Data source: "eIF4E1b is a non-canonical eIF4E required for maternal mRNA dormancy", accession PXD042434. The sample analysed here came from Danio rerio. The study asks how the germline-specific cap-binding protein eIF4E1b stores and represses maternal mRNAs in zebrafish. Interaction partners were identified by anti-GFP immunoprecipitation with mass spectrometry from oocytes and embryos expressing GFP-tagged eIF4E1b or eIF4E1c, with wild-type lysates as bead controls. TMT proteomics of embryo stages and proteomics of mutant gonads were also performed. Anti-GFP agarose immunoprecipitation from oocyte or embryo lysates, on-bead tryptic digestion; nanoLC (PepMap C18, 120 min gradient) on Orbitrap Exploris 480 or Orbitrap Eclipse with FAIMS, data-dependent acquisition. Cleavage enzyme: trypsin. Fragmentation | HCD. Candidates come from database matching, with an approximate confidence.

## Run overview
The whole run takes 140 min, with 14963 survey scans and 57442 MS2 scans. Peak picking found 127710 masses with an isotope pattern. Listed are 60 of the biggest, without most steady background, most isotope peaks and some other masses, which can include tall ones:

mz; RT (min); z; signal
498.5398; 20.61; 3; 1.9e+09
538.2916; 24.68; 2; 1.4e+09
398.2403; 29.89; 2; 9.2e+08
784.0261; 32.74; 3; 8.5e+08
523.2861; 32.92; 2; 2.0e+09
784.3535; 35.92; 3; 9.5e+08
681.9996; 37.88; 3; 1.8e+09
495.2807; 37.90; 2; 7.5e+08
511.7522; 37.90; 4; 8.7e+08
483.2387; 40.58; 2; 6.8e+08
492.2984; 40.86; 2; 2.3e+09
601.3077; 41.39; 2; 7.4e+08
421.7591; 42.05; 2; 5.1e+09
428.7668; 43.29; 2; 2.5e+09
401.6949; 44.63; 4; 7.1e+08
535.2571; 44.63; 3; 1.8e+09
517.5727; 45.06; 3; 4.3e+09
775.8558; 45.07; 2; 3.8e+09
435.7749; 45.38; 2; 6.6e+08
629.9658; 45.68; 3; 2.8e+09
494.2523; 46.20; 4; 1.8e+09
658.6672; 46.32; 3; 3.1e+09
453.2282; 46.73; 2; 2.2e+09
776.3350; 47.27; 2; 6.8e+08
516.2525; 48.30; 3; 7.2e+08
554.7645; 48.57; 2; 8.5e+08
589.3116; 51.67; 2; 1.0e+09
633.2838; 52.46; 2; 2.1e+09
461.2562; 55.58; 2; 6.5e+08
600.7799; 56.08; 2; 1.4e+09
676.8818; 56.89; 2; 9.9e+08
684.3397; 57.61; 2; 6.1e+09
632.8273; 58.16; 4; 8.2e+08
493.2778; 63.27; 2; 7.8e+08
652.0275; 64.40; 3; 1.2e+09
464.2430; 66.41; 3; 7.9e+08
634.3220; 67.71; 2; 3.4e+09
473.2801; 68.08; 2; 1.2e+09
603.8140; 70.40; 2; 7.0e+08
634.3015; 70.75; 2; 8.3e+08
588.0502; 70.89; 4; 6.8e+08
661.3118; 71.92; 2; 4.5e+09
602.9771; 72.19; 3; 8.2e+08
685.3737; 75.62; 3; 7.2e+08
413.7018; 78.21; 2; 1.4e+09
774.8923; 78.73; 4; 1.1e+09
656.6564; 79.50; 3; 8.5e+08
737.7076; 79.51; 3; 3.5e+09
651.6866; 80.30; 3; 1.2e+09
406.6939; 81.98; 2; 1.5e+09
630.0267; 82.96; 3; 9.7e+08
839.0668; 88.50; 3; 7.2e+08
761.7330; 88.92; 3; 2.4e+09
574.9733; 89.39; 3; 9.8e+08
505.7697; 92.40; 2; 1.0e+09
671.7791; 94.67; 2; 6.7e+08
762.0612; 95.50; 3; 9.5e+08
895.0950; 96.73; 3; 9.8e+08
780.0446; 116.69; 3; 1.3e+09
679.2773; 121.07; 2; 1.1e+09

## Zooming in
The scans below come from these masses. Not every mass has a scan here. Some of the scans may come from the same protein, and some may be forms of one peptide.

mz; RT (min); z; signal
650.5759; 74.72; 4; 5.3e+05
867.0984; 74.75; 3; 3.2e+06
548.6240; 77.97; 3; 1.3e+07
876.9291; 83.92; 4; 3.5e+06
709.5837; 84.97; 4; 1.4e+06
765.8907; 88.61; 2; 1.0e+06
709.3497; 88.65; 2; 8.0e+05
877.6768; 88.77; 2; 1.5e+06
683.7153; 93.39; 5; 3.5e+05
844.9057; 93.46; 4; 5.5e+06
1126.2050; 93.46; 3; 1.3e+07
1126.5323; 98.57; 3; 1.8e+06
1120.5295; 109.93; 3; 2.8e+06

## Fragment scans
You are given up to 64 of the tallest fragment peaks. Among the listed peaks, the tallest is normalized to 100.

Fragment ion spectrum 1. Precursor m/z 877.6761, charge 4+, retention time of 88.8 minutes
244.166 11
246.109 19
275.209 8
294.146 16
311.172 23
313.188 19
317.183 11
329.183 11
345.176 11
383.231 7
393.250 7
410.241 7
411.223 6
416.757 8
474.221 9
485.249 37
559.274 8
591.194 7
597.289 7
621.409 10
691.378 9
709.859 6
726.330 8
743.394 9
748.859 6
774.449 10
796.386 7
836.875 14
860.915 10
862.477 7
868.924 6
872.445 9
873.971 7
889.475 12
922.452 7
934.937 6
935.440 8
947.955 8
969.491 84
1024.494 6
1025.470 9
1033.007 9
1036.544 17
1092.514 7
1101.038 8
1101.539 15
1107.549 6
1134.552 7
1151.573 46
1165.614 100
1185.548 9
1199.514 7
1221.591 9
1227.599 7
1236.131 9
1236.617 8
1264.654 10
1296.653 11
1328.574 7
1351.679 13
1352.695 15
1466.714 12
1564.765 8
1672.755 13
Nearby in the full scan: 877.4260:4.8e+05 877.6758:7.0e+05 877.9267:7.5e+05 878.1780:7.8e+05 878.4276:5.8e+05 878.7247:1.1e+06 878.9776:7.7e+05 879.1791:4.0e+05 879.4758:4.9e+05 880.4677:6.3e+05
Likeliest peptide: QTVVNSC[+45.9877]GTVGLVHAVAN[+0.9840]NQDSIDFDNNSALKK at M+2
P(correct): 40%
Not ruled out: QTVVNSC[+45.9877]GTVGLVHAVANN[+0.9840]QDSIDFDNNSALKK at M+2 40%; QTVVNSC[+45.9877]GTVGLVHAVANNQ[+0.9840]DSIDFDNNSALKK at M+2 5%; none of these 15%
Identified fragments (first sequence):
y2	275.21
y7	774.45
y8	889.48
y9	1036.54
y10	1151.57
y11	1264.65
y12	1351.68
y13	1466.71
y17 2+	947.96
y19 2+	1033.01
y20 2+	1101.54
y23 2+	1236.13
b3	329.18
y8-NH3	872.45
y10-NH3	1134.55
y19-NH3 2+	1024.49
y20-H2O 2+	1092.51
y23-NH3 2+	1227.60
b3-H2O	311.17
b4-H2O	410.24
b4-NH3	411.22
VVN internal	313.19

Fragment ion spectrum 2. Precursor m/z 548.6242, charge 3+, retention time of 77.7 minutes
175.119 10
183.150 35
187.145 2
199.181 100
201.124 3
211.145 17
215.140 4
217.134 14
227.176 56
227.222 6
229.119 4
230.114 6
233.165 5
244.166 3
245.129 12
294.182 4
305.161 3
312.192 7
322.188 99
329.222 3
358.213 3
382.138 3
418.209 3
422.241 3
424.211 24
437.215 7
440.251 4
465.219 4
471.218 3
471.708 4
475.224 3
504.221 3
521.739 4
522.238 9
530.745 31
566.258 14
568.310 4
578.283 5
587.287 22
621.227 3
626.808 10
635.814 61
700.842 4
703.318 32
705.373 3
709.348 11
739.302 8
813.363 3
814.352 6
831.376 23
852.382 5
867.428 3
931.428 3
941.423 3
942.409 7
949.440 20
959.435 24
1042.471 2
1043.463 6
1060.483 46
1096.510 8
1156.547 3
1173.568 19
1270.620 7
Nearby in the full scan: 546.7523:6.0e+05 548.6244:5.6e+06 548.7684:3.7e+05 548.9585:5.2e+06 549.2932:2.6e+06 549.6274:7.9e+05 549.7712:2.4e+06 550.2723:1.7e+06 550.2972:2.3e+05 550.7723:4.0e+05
Likeliest peptide: LLFPLTQQHEDFR
P(correct): 99%
Not ruled out: -
Identified fragments:
y1	175.12
y2	322.19
y3	437.22
y4	566.26
y5	703.32
y6	831.38
y7	959.44
y8	1060.48
y8 2+	530.75
y9	1173.57
y9 2+	587.29
y10	1270.62
y10 2+	635.81
y10 3+	424.21
y11 2+	709.35
b2	227.18
y2-NH3	305.16
y6-H2O	813.36
y6-NH3	814.35
y7-H2O	941.42
y7-NH3	942.41
y7-H2O 2+	471.22
y7-NH3 2+	471.71
y8-H2O	1042.47
y8-NH3	1043.46
y8-H2O 2+	521.74
y9-NH3	1156.55
y9-H2O 2+	578.28
y10-H2O 2+	626.81
y11-NH3 2+	700.84
a2	199.18
PL-CO internal	183.15
LT-CO internal	187.15
PL internal	211.15
LT internal	215.14
FP-CO internal	217.13
TQ internal	230.11
FP internal	245.13
PLT-H2O internal	294.18
PLT internal	312.19
LFP internal	358.21
HED internal	382.14
PLTQ internal	440.25
PLTQQ internal	568.31
PLTQQH internal	705.37

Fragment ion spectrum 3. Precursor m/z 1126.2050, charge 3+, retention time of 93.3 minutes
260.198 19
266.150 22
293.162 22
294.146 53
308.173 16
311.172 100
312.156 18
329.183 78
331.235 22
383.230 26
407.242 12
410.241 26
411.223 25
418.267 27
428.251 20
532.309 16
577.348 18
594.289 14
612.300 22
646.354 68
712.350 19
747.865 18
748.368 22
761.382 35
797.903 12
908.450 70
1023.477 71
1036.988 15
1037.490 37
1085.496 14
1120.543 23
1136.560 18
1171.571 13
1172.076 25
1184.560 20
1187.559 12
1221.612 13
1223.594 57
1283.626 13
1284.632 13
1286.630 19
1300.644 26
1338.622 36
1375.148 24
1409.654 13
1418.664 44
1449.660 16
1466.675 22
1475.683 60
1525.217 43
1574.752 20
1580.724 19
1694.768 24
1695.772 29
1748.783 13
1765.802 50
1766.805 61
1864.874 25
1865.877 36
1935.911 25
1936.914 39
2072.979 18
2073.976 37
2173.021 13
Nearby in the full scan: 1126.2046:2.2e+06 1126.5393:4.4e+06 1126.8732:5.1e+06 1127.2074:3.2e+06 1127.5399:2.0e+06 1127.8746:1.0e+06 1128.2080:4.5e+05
Likeliest peptide: QTVVNSC[+45.9877]GTVGLVHAVANNQDSIDFDNNSALK
P(correct): 90%
Not ruled out: -
Identified fragments:
y2	260.20
y3	331.24
y4	418.27
y5	532.31
y6	646.35
y7	761.38
y8	908.45
y9	1023.48
y10	1136.56
y11	1223.59
y11 2+	612.30
y12	1338.62
y13	1466.68
y14	1580.72
y15	1694.77
y16	1765.80
y17	1864.87
y18	1935.91
y19	2072.98
y19 2+	1036.99
y22 2+	1171.57
b3	329.18
b4	428.25
y13-NH3	1449.66
y16-NH3	1748.78
y27-NH3 2+	1409.65
b3-H2O	311.17
b3-NH3	312.16
b4-H2O	410.24
b4-NH3	411.22
b12-H2O	1187.56
b13-H2O	1286.63
b14-H2O 2+	712.35
b15-H2O 2+	747.87
VHA internal	308.17
GLVH internal	407.24
b15-H2O 2+ iso1	748.37
y19 2+ iso1	1037.49
y22 2+ iso1	1172.08
y15 iso1	1695.77
y16 iso1	1766.81
y17 iso1	1865.88
y18 iso1	1936.91
y19 iso1	2073.98

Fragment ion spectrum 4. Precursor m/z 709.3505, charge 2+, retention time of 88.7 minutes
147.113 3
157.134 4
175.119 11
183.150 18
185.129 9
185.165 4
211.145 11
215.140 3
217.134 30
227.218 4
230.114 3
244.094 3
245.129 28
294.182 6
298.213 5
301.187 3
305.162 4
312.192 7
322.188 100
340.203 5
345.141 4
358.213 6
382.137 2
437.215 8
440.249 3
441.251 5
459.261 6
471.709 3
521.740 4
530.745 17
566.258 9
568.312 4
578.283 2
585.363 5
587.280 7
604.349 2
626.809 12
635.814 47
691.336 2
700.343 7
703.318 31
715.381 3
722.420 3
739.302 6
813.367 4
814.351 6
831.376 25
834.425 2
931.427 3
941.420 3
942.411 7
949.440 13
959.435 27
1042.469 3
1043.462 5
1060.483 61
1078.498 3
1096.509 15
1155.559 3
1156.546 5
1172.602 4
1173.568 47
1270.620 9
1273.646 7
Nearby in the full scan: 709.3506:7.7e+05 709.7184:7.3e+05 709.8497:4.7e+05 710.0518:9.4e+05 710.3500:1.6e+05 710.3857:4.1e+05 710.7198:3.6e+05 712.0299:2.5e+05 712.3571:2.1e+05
Against scan 2, this peptide measures about 226.16 Da lighter. The peaks in common include scan 2's y5, y6, y7, y8, y8 2+, y9, y10 and y10 2+.
Likeliest peptide: FPLTQQHEDFR
P(correct): 99%
Not ruled out: -
Identified fragments:
y1	175.12
y2	322.19
y3	437.22
y4	566.26
y5	703.32
y6	831.38
y7	959.44
y8	1060.48
y8 2+	530.75
y9	1173.57
y10	1270.62
y10 2+	635.81
b2	245.13
b3	358.21
b4	459.26
b6	715.38
b9	1096.51
y2-NH3	305.16
y6-H2O	813.37
y6-NH3	814.35
y7-H2O	941.42
y7-NH3	942.41
y7-NH3 2+	471.71
y8-H2O	1042.47
y8-NH3	1043.46
y8-H2O 2+	521.74
y9-H2O	1155.56
y9-NH3	1156.55
y9-H2O 2+	578.28
y10-H2O 2+	626.81
b3-H2O	340.20
b4-H2O	441.25
b7-H2O	834.43
b9-H2O	1078.50
a2	217.13
precursor-H2O 2+	700.34
PL-CO internal	183.15
PL internal	211.15
LT internal	215.14
TQ internal	230.11
PLT-H2O internal	294.18
PLT internal	312.19
HED internal	382.14
PLTQ internal	440.25
PLTQQ internal	568.31

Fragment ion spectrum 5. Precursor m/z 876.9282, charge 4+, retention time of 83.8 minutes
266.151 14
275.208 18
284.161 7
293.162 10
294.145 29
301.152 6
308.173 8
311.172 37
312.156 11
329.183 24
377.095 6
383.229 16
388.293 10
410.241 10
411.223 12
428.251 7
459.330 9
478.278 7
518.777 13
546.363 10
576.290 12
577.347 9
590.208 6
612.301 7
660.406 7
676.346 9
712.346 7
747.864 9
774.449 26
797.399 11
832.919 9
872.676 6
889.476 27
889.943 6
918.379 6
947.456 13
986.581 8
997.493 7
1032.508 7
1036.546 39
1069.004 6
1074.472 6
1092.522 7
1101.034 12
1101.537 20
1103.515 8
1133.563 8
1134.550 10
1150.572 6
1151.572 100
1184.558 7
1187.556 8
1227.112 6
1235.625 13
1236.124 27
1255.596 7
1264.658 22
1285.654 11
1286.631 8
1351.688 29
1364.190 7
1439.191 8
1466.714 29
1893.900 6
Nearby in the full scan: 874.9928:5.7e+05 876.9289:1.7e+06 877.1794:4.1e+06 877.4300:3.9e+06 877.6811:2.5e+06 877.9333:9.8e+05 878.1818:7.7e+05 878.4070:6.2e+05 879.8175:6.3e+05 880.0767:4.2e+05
Relative to scan 3, this peptide measures about 128.09 Da heavier. Recurring here: that scan's b3 and b4. Moved by the same mass: scan 3's y2 to 388.29 (y3 here), y3 to 459.33 (y4 here), y4 to 546.36 (y5 here), y5 to 660.41 (y6 here), y6 to 774.45 (y7 here).
Likeliest peptide: QTVVNSC[+45.9877]GTVGLVHAVANNQDSIDFDNNSALKK
P(correct): 90%
Not ruled out: -
Identified fragments:
y2	275.21
y3	388.29
y4	459.33
y5	546.36
y6	660.41
y7	774.45
y8	889.48
y9	1036.55
y9 2+	518.78
y10	1151.57
y10 2+	576.29
y11	1264.66
y12	1351.69
y12 2+	676.35
y13	1466.71
y17	1893.90
y17 2+	947.46
y19 2+	1032.51
y20 2+	1101.03
y21 2+	1150.57
y23 2+	1235.63
y26 2+	1364.19
b3	329.18
b4	428.25
y10-H2O	1133.56
y10-NH3	1134.55
y23-NH3 2+	1227.11
b3-H2O	311.17
b3-NH3	312.16
b4-H2O	410.24
b4-NH3	411.22
b6-NH3	612.30
b9-H2O	918.38
b11-H2O	1074.47
b12-H2O	1187.56
b13-H2O	1286.63
b14-H2O 2+	712.35
b15-H2O 2+	747.86
b16-H2O 2+	797.40
b17-H2O 2+	832.92
b18-H2O 2+	889.94
b21-NH3 2+	1069.00
precursor-NH3 4+	872.68
VNS internal	301.15
VHA internal	308.17
y20 2+ iso1	1101.54
y23 2+ iso1	1236.12

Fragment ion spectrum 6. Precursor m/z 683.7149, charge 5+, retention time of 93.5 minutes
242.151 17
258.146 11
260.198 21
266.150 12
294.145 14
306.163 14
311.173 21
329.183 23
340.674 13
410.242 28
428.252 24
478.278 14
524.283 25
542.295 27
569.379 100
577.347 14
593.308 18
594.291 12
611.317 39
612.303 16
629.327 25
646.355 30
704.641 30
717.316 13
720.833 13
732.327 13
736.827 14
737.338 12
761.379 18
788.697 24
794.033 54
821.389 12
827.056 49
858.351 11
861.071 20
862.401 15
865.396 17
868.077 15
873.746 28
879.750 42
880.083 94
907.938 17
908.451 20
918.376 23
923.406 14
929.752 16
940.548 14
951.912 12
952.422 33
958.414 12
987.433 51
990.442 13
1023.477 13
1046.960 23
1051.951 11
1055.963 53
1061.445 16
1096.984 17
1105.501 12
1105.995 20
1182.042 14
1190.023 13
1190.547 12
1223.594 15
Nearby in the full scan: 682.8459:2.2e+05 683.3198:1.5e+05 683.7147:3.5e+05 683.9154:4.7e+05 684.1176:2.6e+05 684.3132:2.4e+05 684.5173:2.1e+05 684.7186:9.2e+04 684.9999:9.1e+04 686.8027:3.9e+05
Likeliest peptide: QTVVNSC(mmts)GTVGLVHAVANNQDSIDFDNNSALK + a calcium ion in place of two protons (+37.947 Da) (site open)
P(correct): 40%
Not ruled out: none of these 60%
Identified fragments:
y2	260.20
y6	646.36
y7	761.38
y8	908.45
y9	1023.48
y11	1223.59
y11 2+	612.30
y17 2+	951.91
y18 2+	987.43
y19 2+	1055.96
y20 2+	1105.50
y20 3+	737.34
y22 2+	1190.55
y22 3+	794.03
y23 3+	827.06
y25 3+	879.75
y27 3+	958.41
b3	329.18
b4	428.25
b5	542.30
b6	629.33
y5-NH3 2+	258.15
y15-NH3 2+	858.35
y19-H2O 2+	1046.96
y20-NH3 2+	1096.98
y22-NH3 2+	1182.04
b3-H2O	311.17
b4-H2O	410.24
b5-H2O	524.28
b6-H2O	611.32
b9-H2O	918.38
AVA internal	242.15
y25 3+ iso1	880.08
y20 2+ iso1	1106.00

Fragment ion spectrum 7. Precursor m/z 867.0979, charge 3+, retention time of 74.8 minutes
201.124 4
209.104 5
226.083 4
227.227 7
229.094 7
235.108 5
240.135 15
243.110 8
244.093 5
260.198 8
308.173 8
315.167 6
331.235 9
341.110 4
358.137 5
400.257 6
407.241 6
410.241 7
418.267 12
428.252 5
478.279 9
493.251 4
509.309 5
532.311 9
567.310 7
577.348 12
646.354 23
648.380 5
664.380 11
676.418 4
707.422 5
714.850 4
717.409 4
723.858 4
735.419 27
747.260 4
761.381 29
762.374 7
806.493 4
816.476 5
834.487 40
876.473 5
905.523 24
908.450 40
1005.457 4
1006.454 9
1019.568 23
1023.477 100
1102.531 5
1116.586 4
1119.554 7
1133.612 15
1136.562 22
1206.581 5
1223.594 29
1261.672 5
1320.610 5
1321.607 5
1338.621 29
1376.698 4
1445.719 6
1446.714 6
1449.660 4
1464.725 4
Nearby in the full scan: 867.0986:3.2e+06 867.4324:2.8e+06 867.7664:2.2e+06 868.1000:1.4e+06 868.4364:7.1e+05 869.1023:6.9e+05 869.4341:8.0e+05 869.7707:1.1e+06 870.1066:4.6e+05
Compared with scan 3, the neutral mass is about 777.32 Da lighter. Shared peaks include that scan's y5, y6, y7, y8, y9, y10, y11 and y12.
Likeliest peptide: GTVGLVHAVANNQDSIDFDNNSALK
P(correct): 99%
Not ruled out: -
Identified fragments:
y2	260.20
y3	331.24
y4	418.27
y5	532.31
y6	646.35
y7	761.38
y8	908.45
y9	1023.48
y10	1136.56
y11	1223.59
y12	1338.62
b4	315.17
b5	428.25
b7	664.38
b8	735.42
b9	834.49
b10	905.52
b11	1019.57
b12	1133.61
b12 2+	567.31
b13	1261.67
b14	1376.70
y4-H2O	400.26
y4-NH3 2+	201.12
y9-NH3	1006.45
y12-H2O	1320.61
y12-NH3	1321.61
y13-NH3	1449.66
b3-H2O	240.14
b5-H2O	410.24
b6-H2O	509.31
b8-H2O	717.41
b9-H2O	816.48
b12-NH3	1116.59
b15-H2O	1445.72
b15-NH3	1446.71
b15-NH3 2+	723.86
a8	707.42
a9	806.49
HA internal	209.10
NN internal	229.09
NQ internal	243.11
QD internal	244.09
VHA internal	308.17
NQD internal	358.14
GLVH internal	407.24

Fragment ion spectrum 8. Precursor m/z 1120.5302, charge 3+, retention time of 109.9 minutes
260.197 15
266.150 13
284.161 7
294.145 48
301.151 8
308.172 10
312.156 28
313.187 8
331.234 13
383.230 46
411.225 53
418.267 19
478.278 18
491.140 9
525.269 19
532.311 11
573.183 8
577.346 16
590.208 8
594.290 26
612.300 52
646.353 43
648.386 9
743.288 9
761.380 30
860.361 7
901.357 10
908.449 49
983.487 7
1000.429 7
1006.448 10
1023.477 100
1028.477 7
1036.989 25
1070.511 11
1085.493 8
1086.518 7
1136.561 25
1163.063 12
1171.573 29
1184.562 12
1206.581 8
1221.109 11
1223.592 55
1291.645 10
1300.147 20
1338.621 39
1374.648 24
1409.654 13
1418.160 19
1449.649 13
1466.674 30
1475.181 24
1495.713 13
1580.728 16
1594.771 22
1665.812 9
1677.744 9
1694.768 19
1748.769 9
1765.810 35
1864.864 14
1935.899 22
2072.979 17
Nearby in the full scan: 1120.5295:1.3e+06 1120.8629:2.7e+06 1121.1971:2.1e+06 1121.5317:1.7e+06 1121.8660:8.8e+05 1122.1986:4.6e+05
Relative to scan 3, this peptide measures about 17.02 Da lighter. The peaks in common include scan 3's y14, y15, y16, y17, y18, y19, y19 2+ and y22 2+. Shifted by that mass: scan 3's b3 to 312.16, b4 to 411.23.
Likeliest peptide: [-17.0265]-QTVVNSC[+45.9877]GTVGLVHAVANNQDSIDFDNNSALK
P(correct): 90%
Not ruled out: -
Identified fragments:
y2	260.20
y3	331.23
y4	418.27
y5	532.31
y6	646.35
y7	761.38
y8	908.45
y9	1023.48
y10	1136.56
y11	1223.59
y12	1338.62
y13	1466.67
y14	1580.73
y15	1694.77
y16	1765.81
y17	1864.86
y18	1935.90
y19	2072.98
y19 2+	1036.99
y20 2+	1086.52
y22 2+	1171.57
y23 2+	1221.11
y25 2+	1300.15
y26 2+	1374.65
y27 2+	1418.16
y28 2+	1475.18
b3	312.16
b4	411.23
b5	525.27
b6	612.30
b15	1495.71
b16	1594.77
b17	1665.81
y9-NH3	1006.45
y13-NH3	1449.65
y15-NH3	1677.74
y16-NH3	1748.77
y19-NH3 2+	1028.48
y22-NH3 2+	1163.06
y27-NH3 2+	1409.65
b3-H2O	294.15
b6-H2O	594.29
b7-H2O	743.29
b9-H2O	901.36
b10-H2O	1000.43
a3	284.16
a4	383.23
VNS internal	301.15
VHA internal	308.17
VVN internal	313.19

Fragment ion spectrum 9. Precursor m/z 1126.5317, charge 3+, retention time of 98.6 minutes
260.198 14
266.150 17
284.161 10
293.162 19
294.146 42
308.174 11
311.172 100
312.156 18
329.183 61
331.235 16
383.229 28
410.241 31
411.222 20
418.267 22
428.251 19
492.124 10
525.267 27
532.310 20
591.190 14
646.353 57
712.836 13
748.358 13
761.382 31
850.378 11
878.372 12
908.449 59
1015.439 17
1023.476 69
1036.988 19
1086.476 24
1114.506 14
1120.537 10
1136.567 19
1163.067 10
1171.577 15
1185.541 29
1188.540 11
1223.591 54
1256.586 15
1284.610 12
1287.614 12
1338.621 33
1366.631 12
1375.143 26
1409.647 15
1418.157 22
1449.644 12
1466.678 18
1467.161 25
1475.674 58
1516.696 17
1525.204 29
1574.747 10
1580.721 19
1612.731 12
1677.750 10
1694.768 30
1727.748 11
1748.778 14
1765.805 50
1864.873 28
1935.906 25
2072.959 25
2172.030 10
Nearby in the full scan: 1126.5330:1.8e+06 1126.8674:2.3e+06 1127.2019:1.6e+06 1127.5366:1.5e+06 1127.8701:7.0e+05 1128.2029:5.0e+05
Against scan 3, this peptide measures about 0.98 Da heavier. The peaks in common include that scan's y14, y15, y16, y17, y18, y19, y19 2+ and y22 2+.
Likeliest peptide: QTVVN[+0.9840]SC[+45.9877]GTVGLVHAVANNQDSIDFDNNSALK
P(correct): 85%
Not ruled out: none of these 15%
Identified fragments:
y2	260.20
y3	331.24
y4	418.27
y5	532.31
y6	646.35
y7	761.38
y8	908.45
y9	1023.48
y10	1136.57
y11	1223.59
y12	1338.62
y13	1466.68
y14	1580.72
y15	1694.77
y16	1765.81
y17	1864.87
y18	1935.91
y19	2072.96
y19 2+	1036.99
y20	2172.03
y22 2+	1171.58
y27 2+	1418.16
y28 2+	1475.67
y29 2+	1525.20
y30 2+	1574.75
b3	329.18
b4	428.25
b26 2+	1366.63
y13-NH3	1449.64
y15-NH3	1677.75
y16-NH3	1748.78
y22-NH3 2+	1163.07
y27-NH3 2+	1409.65
y28-NH3 2+	1467.16
y29-NH3 2+	1516.70
b3-H2O	311.17
b3-NH3	312.16
b4-H2O	410.24
b4-NH3	411.22
b5-H2O	525.27
b12-H2O	1188.54
b13-H2O	1287.61
b14-H2O 2+	712.84
b15-H2O 2+	748.36
precursor-H2O 3+	1120.54
VHA internal	308.17

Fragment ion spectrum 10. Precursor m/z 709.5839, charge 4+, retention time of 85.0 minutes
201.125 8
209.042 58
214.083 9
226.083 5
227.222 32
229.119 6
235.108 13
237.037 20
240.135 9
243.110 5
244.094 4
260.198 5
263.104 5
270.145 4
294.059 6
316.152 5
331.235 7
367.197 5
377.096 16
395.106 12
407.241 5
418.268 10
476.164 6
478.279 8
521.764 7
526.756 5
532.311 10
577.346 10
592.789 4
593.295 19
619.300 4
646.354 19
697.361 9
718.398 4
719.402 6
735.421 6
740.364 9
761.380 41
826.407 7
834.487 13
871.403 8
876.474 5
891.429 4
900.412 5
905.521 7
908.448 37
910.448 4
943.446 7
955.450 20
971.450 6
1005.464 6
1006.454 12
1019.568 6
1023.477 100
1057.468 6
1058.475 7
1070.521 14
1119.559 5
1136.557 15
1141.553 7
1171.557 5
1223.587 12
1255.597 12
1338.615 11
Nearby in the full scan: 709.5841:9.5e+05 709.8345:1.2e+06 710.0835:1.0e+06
Against scan 3, this peptide measures about 541.29 Da lighter. The peaks in common include that scan's y5, y6, y7, y8, y9, y10, y11 and y12.
Likeliest peptide: SC[+45.9877]GTVGLVHAVANNQDSIDFDNNSALK
P(correct): 90%
Not ruled out: -
Identified fragments:
y2	260.20
y3	331.24
y4	418.27
y5	532.31
y6	646.35
y7	761.38
y8	908.45
y9	1023.48
y10	1136.56
y11	1223.59
y12	1338.62
b2	237.04
b3	294.06
b4	395.11
b9	900.41
b10	971.45
b11	1070.52
b12	1141.55
b13	1255.60
y4-NH3 2+	201.13
y8-NH3	891.43
y9-H2O	1005.46
y9-NH3	1006.45
b4-H2O	377.10
b5-H2O	476.16
b11-H2O 2+	526.76
b13-H2O 2+	619.30
a2	209.04
a10	943.45
ID internal	229.12
DF-CO internal	235.11
NQ internal	243.11
QD internal	244.09
DF internal	263.10
DSI internal	316.15
GLVH internal	407.24

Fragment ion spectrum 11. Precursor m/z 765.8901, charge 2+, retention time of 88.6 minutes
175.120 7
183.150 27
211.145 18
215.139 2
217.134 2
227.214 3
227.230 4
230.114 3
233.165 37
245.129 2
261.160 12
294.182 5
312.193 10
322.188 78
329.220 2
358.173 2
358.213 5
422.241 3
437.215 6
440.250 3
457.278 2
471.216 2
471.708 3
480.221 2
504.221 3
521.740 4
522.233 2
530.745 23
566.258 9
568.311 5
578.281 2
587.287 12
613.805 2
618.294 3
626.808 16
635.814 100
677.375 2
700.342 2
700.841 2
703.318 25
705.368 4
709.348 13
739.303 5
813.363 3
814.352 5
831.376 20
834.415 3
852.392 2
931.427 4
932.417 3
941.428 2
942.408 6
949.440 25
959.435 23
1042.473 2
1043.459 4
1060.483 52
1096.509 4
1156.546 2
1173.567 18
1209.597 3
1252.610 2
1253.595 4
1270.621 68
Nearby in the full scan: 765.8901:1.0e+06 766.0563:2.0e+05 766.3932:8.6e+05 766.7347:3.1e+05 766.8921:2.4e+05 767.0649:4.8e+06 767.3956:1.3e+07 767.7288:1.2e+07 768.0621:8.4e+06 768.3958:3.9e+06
Relative to scan 4, the neutral mass is about 113.08 Da heavier. The peaks in common include that scan's y5, y6, y7, y8, y8 2+, y9, y10 and y10 2+. Shifted by that mass: that scan's b2 to 358.21 (b3 here), b9 to 1209.60 (b10 here).
Likeliest peptide: LFPLTQQHEDFR
P(correct): 99%
Not ruled out: -
Identified fragments:
y1	175.12
y2	322.19
y3	437.22
y4	566.26
y5	703.32
y6	831.38
y7	959.44
y7 2+	480.22
y8	1060.48
y8 2+	530.75
y9	1173.57
y9 2+	587.29
y10	1270.62
y10 2+	635.81
y11 2+	709.35
b2	261.16
b3	358.21
b10	1209.60
y6-H2O	813.36
y6-NH3	814.35
y7-H2O	941.43
y7-NH3	942.41
y7-H2O 2+	471.22
y7-NH3 2+	471.71
y8-H2O	1042.47
y8-NH3	1043.46
y8-H2O 2+	521.74
y8-NH3 2+	522.23
y9-NH3	1156.55
y9-H2O 2+	578.28
y10-H2O	1252.61
y10-NH3	1253.60
y10-H2O 2+	626.81
y11-H2O 2+	700.34
y11-NH3 2+	700.84
a2	233.17
PL-CO internal	183.15
PL internal	211.15
LT internal	215.14
FP-CO internal	217.13
TQ internal	230.11
FP internal	245.13
PLT-H2O internal	294.18
PLT internal	312.19
TQQ internal	358.17
PLTQ internal	440.25
PLTQQ internal	568.31
PLTQQH internal	705.37

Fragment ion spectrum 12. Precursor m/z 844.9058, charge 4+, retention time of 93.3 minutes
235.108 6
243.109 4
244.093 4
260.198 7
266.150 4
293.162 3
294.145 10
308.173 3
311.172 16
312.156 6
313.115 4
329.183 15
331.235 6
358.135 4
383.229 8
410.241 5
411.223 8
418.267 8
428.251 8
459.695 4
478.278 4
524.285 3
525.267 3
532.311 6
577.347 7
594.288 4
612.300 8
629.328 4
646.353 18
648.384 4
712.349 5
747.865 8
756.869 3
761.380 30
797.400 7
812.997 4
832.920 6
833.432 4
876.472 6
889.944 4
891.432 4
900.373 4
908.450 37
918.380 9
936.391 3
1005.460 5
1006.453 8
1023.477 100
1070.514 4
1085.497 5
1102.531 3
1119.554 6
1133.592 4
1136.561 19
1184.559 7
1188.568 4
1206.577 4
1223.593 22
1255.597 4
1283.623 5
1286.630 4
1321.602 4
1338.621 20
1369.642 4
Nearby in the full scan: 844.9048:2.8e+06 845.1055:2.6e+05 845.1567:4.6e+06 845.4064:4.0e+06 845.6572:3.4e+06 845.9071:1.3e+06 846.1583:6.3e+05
Same neutral mass as scan 3, at another charge and at about the same time. The peaks in common include that scan's y6, y7, y8, y9, y10, y11, y11 2+ and y12.
Likeliest peptide: QTVVNSC[+45.9877]GTVGLVHAVANNQDSIDFDNNSALK
P(correct): 90%
Not ruled out: -
Identified fragments:
y2	260.20
y3	331.24
y4	418.27
y5	532.31
y6	646.35
y7	761.38
y8	908.45
y9	1023.48
y10	1136.56
y11	1223.59
y11 2+	612.30
y12	1338.62
b3	329.18
b4	428.25
b6	629.33
b9	936.39
b15 2+	756.87
y9-H2O	1005.46
y9-NH3	1006.45
y11-NH3	1206.58
y12-NH3	1321.60
b3-H2O	311.17
b3-NH3	312.16
b4-H2O	410.24
b4-NH3	411.22
b5-H2O	524.29
b5-NH3	525.27
b9-H2O	918.38
b13-H2O	1286.63
b14-H2O 2+	712.35
b15-H2O 2+	747.87
b16-H2O 2+	797.40
b17-H2O 2+	832.92
b18-H2O 2+	889.94
NQ internal	243.11
QD internal	244.09
VHA internal	308.17
NQD internal	358.14

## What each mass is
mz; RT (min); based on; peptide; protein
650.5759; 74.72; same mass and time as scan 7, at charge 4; GTVGLVHAVANNQDSIDFDNNSALK; uchl1
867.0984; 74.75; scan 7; GTVGLVHAVANNQDSIDFDNNSALK; uchl1
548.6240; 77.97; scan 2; LLFPLTQQHEDFR; uchl1
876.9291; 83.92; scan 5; QTVVNSC[+45.9877]GTVGLVHAVANNQDSIDFDNNSALKK; uchl1
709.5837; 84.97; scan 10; SC[+45.9877]GTVGLVHAVANNQDSIDFDNNSALK; uchl1
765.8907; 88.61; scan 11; LFPLTQQHEDFR; uchl1
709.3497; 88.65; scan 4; FPLTQQHEDFR; uchl1
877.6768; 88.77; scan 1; QTVVNSC[+45.9877]GTVGLVHAVAN[+0.9840]NQDSIDFDNNSALKK at M+2 (uncertain); uchl1
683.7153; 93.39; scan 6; QTVVNSC(mmts)GTVGLVHAVANNQDSIDFDNNSALK with a calcium ion in place of two protons (+37.947 Da); the site is not settled (only a guess); uchl1, if the peptide is right
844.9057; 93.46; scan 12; QTVVNSC[+45.9877]GTVGLVHAVANNQDSIDFDNNSALK; uchl1
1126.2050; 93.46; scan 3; QTVVNSC[+45.9877]GTVGLVHAVANNQDSIDFDNNSALK; uchl1
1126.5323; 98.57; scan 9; QTVVN[+0.9840]SC[+45.9877]GTVGLVHAVANNQDSIDFDNNSALK; uchl1
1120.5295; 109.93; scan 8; [-17.0265]-QTVVNSC[+45.9877]GTVGLVHAVANNQDSIDFDNNSALK; uchl1

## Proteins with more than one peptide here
- Scans 1, 2, 3, 4, 5, 7, 8, 9, 10, 11 and 12: 7 peptides of Ubiquitin carboxyl-terminal hydrolase (uchl1, Q7ZTI4). These scans cover residues 51-63 and 79-111 of its 218 residues. Scan 6 may belong here too.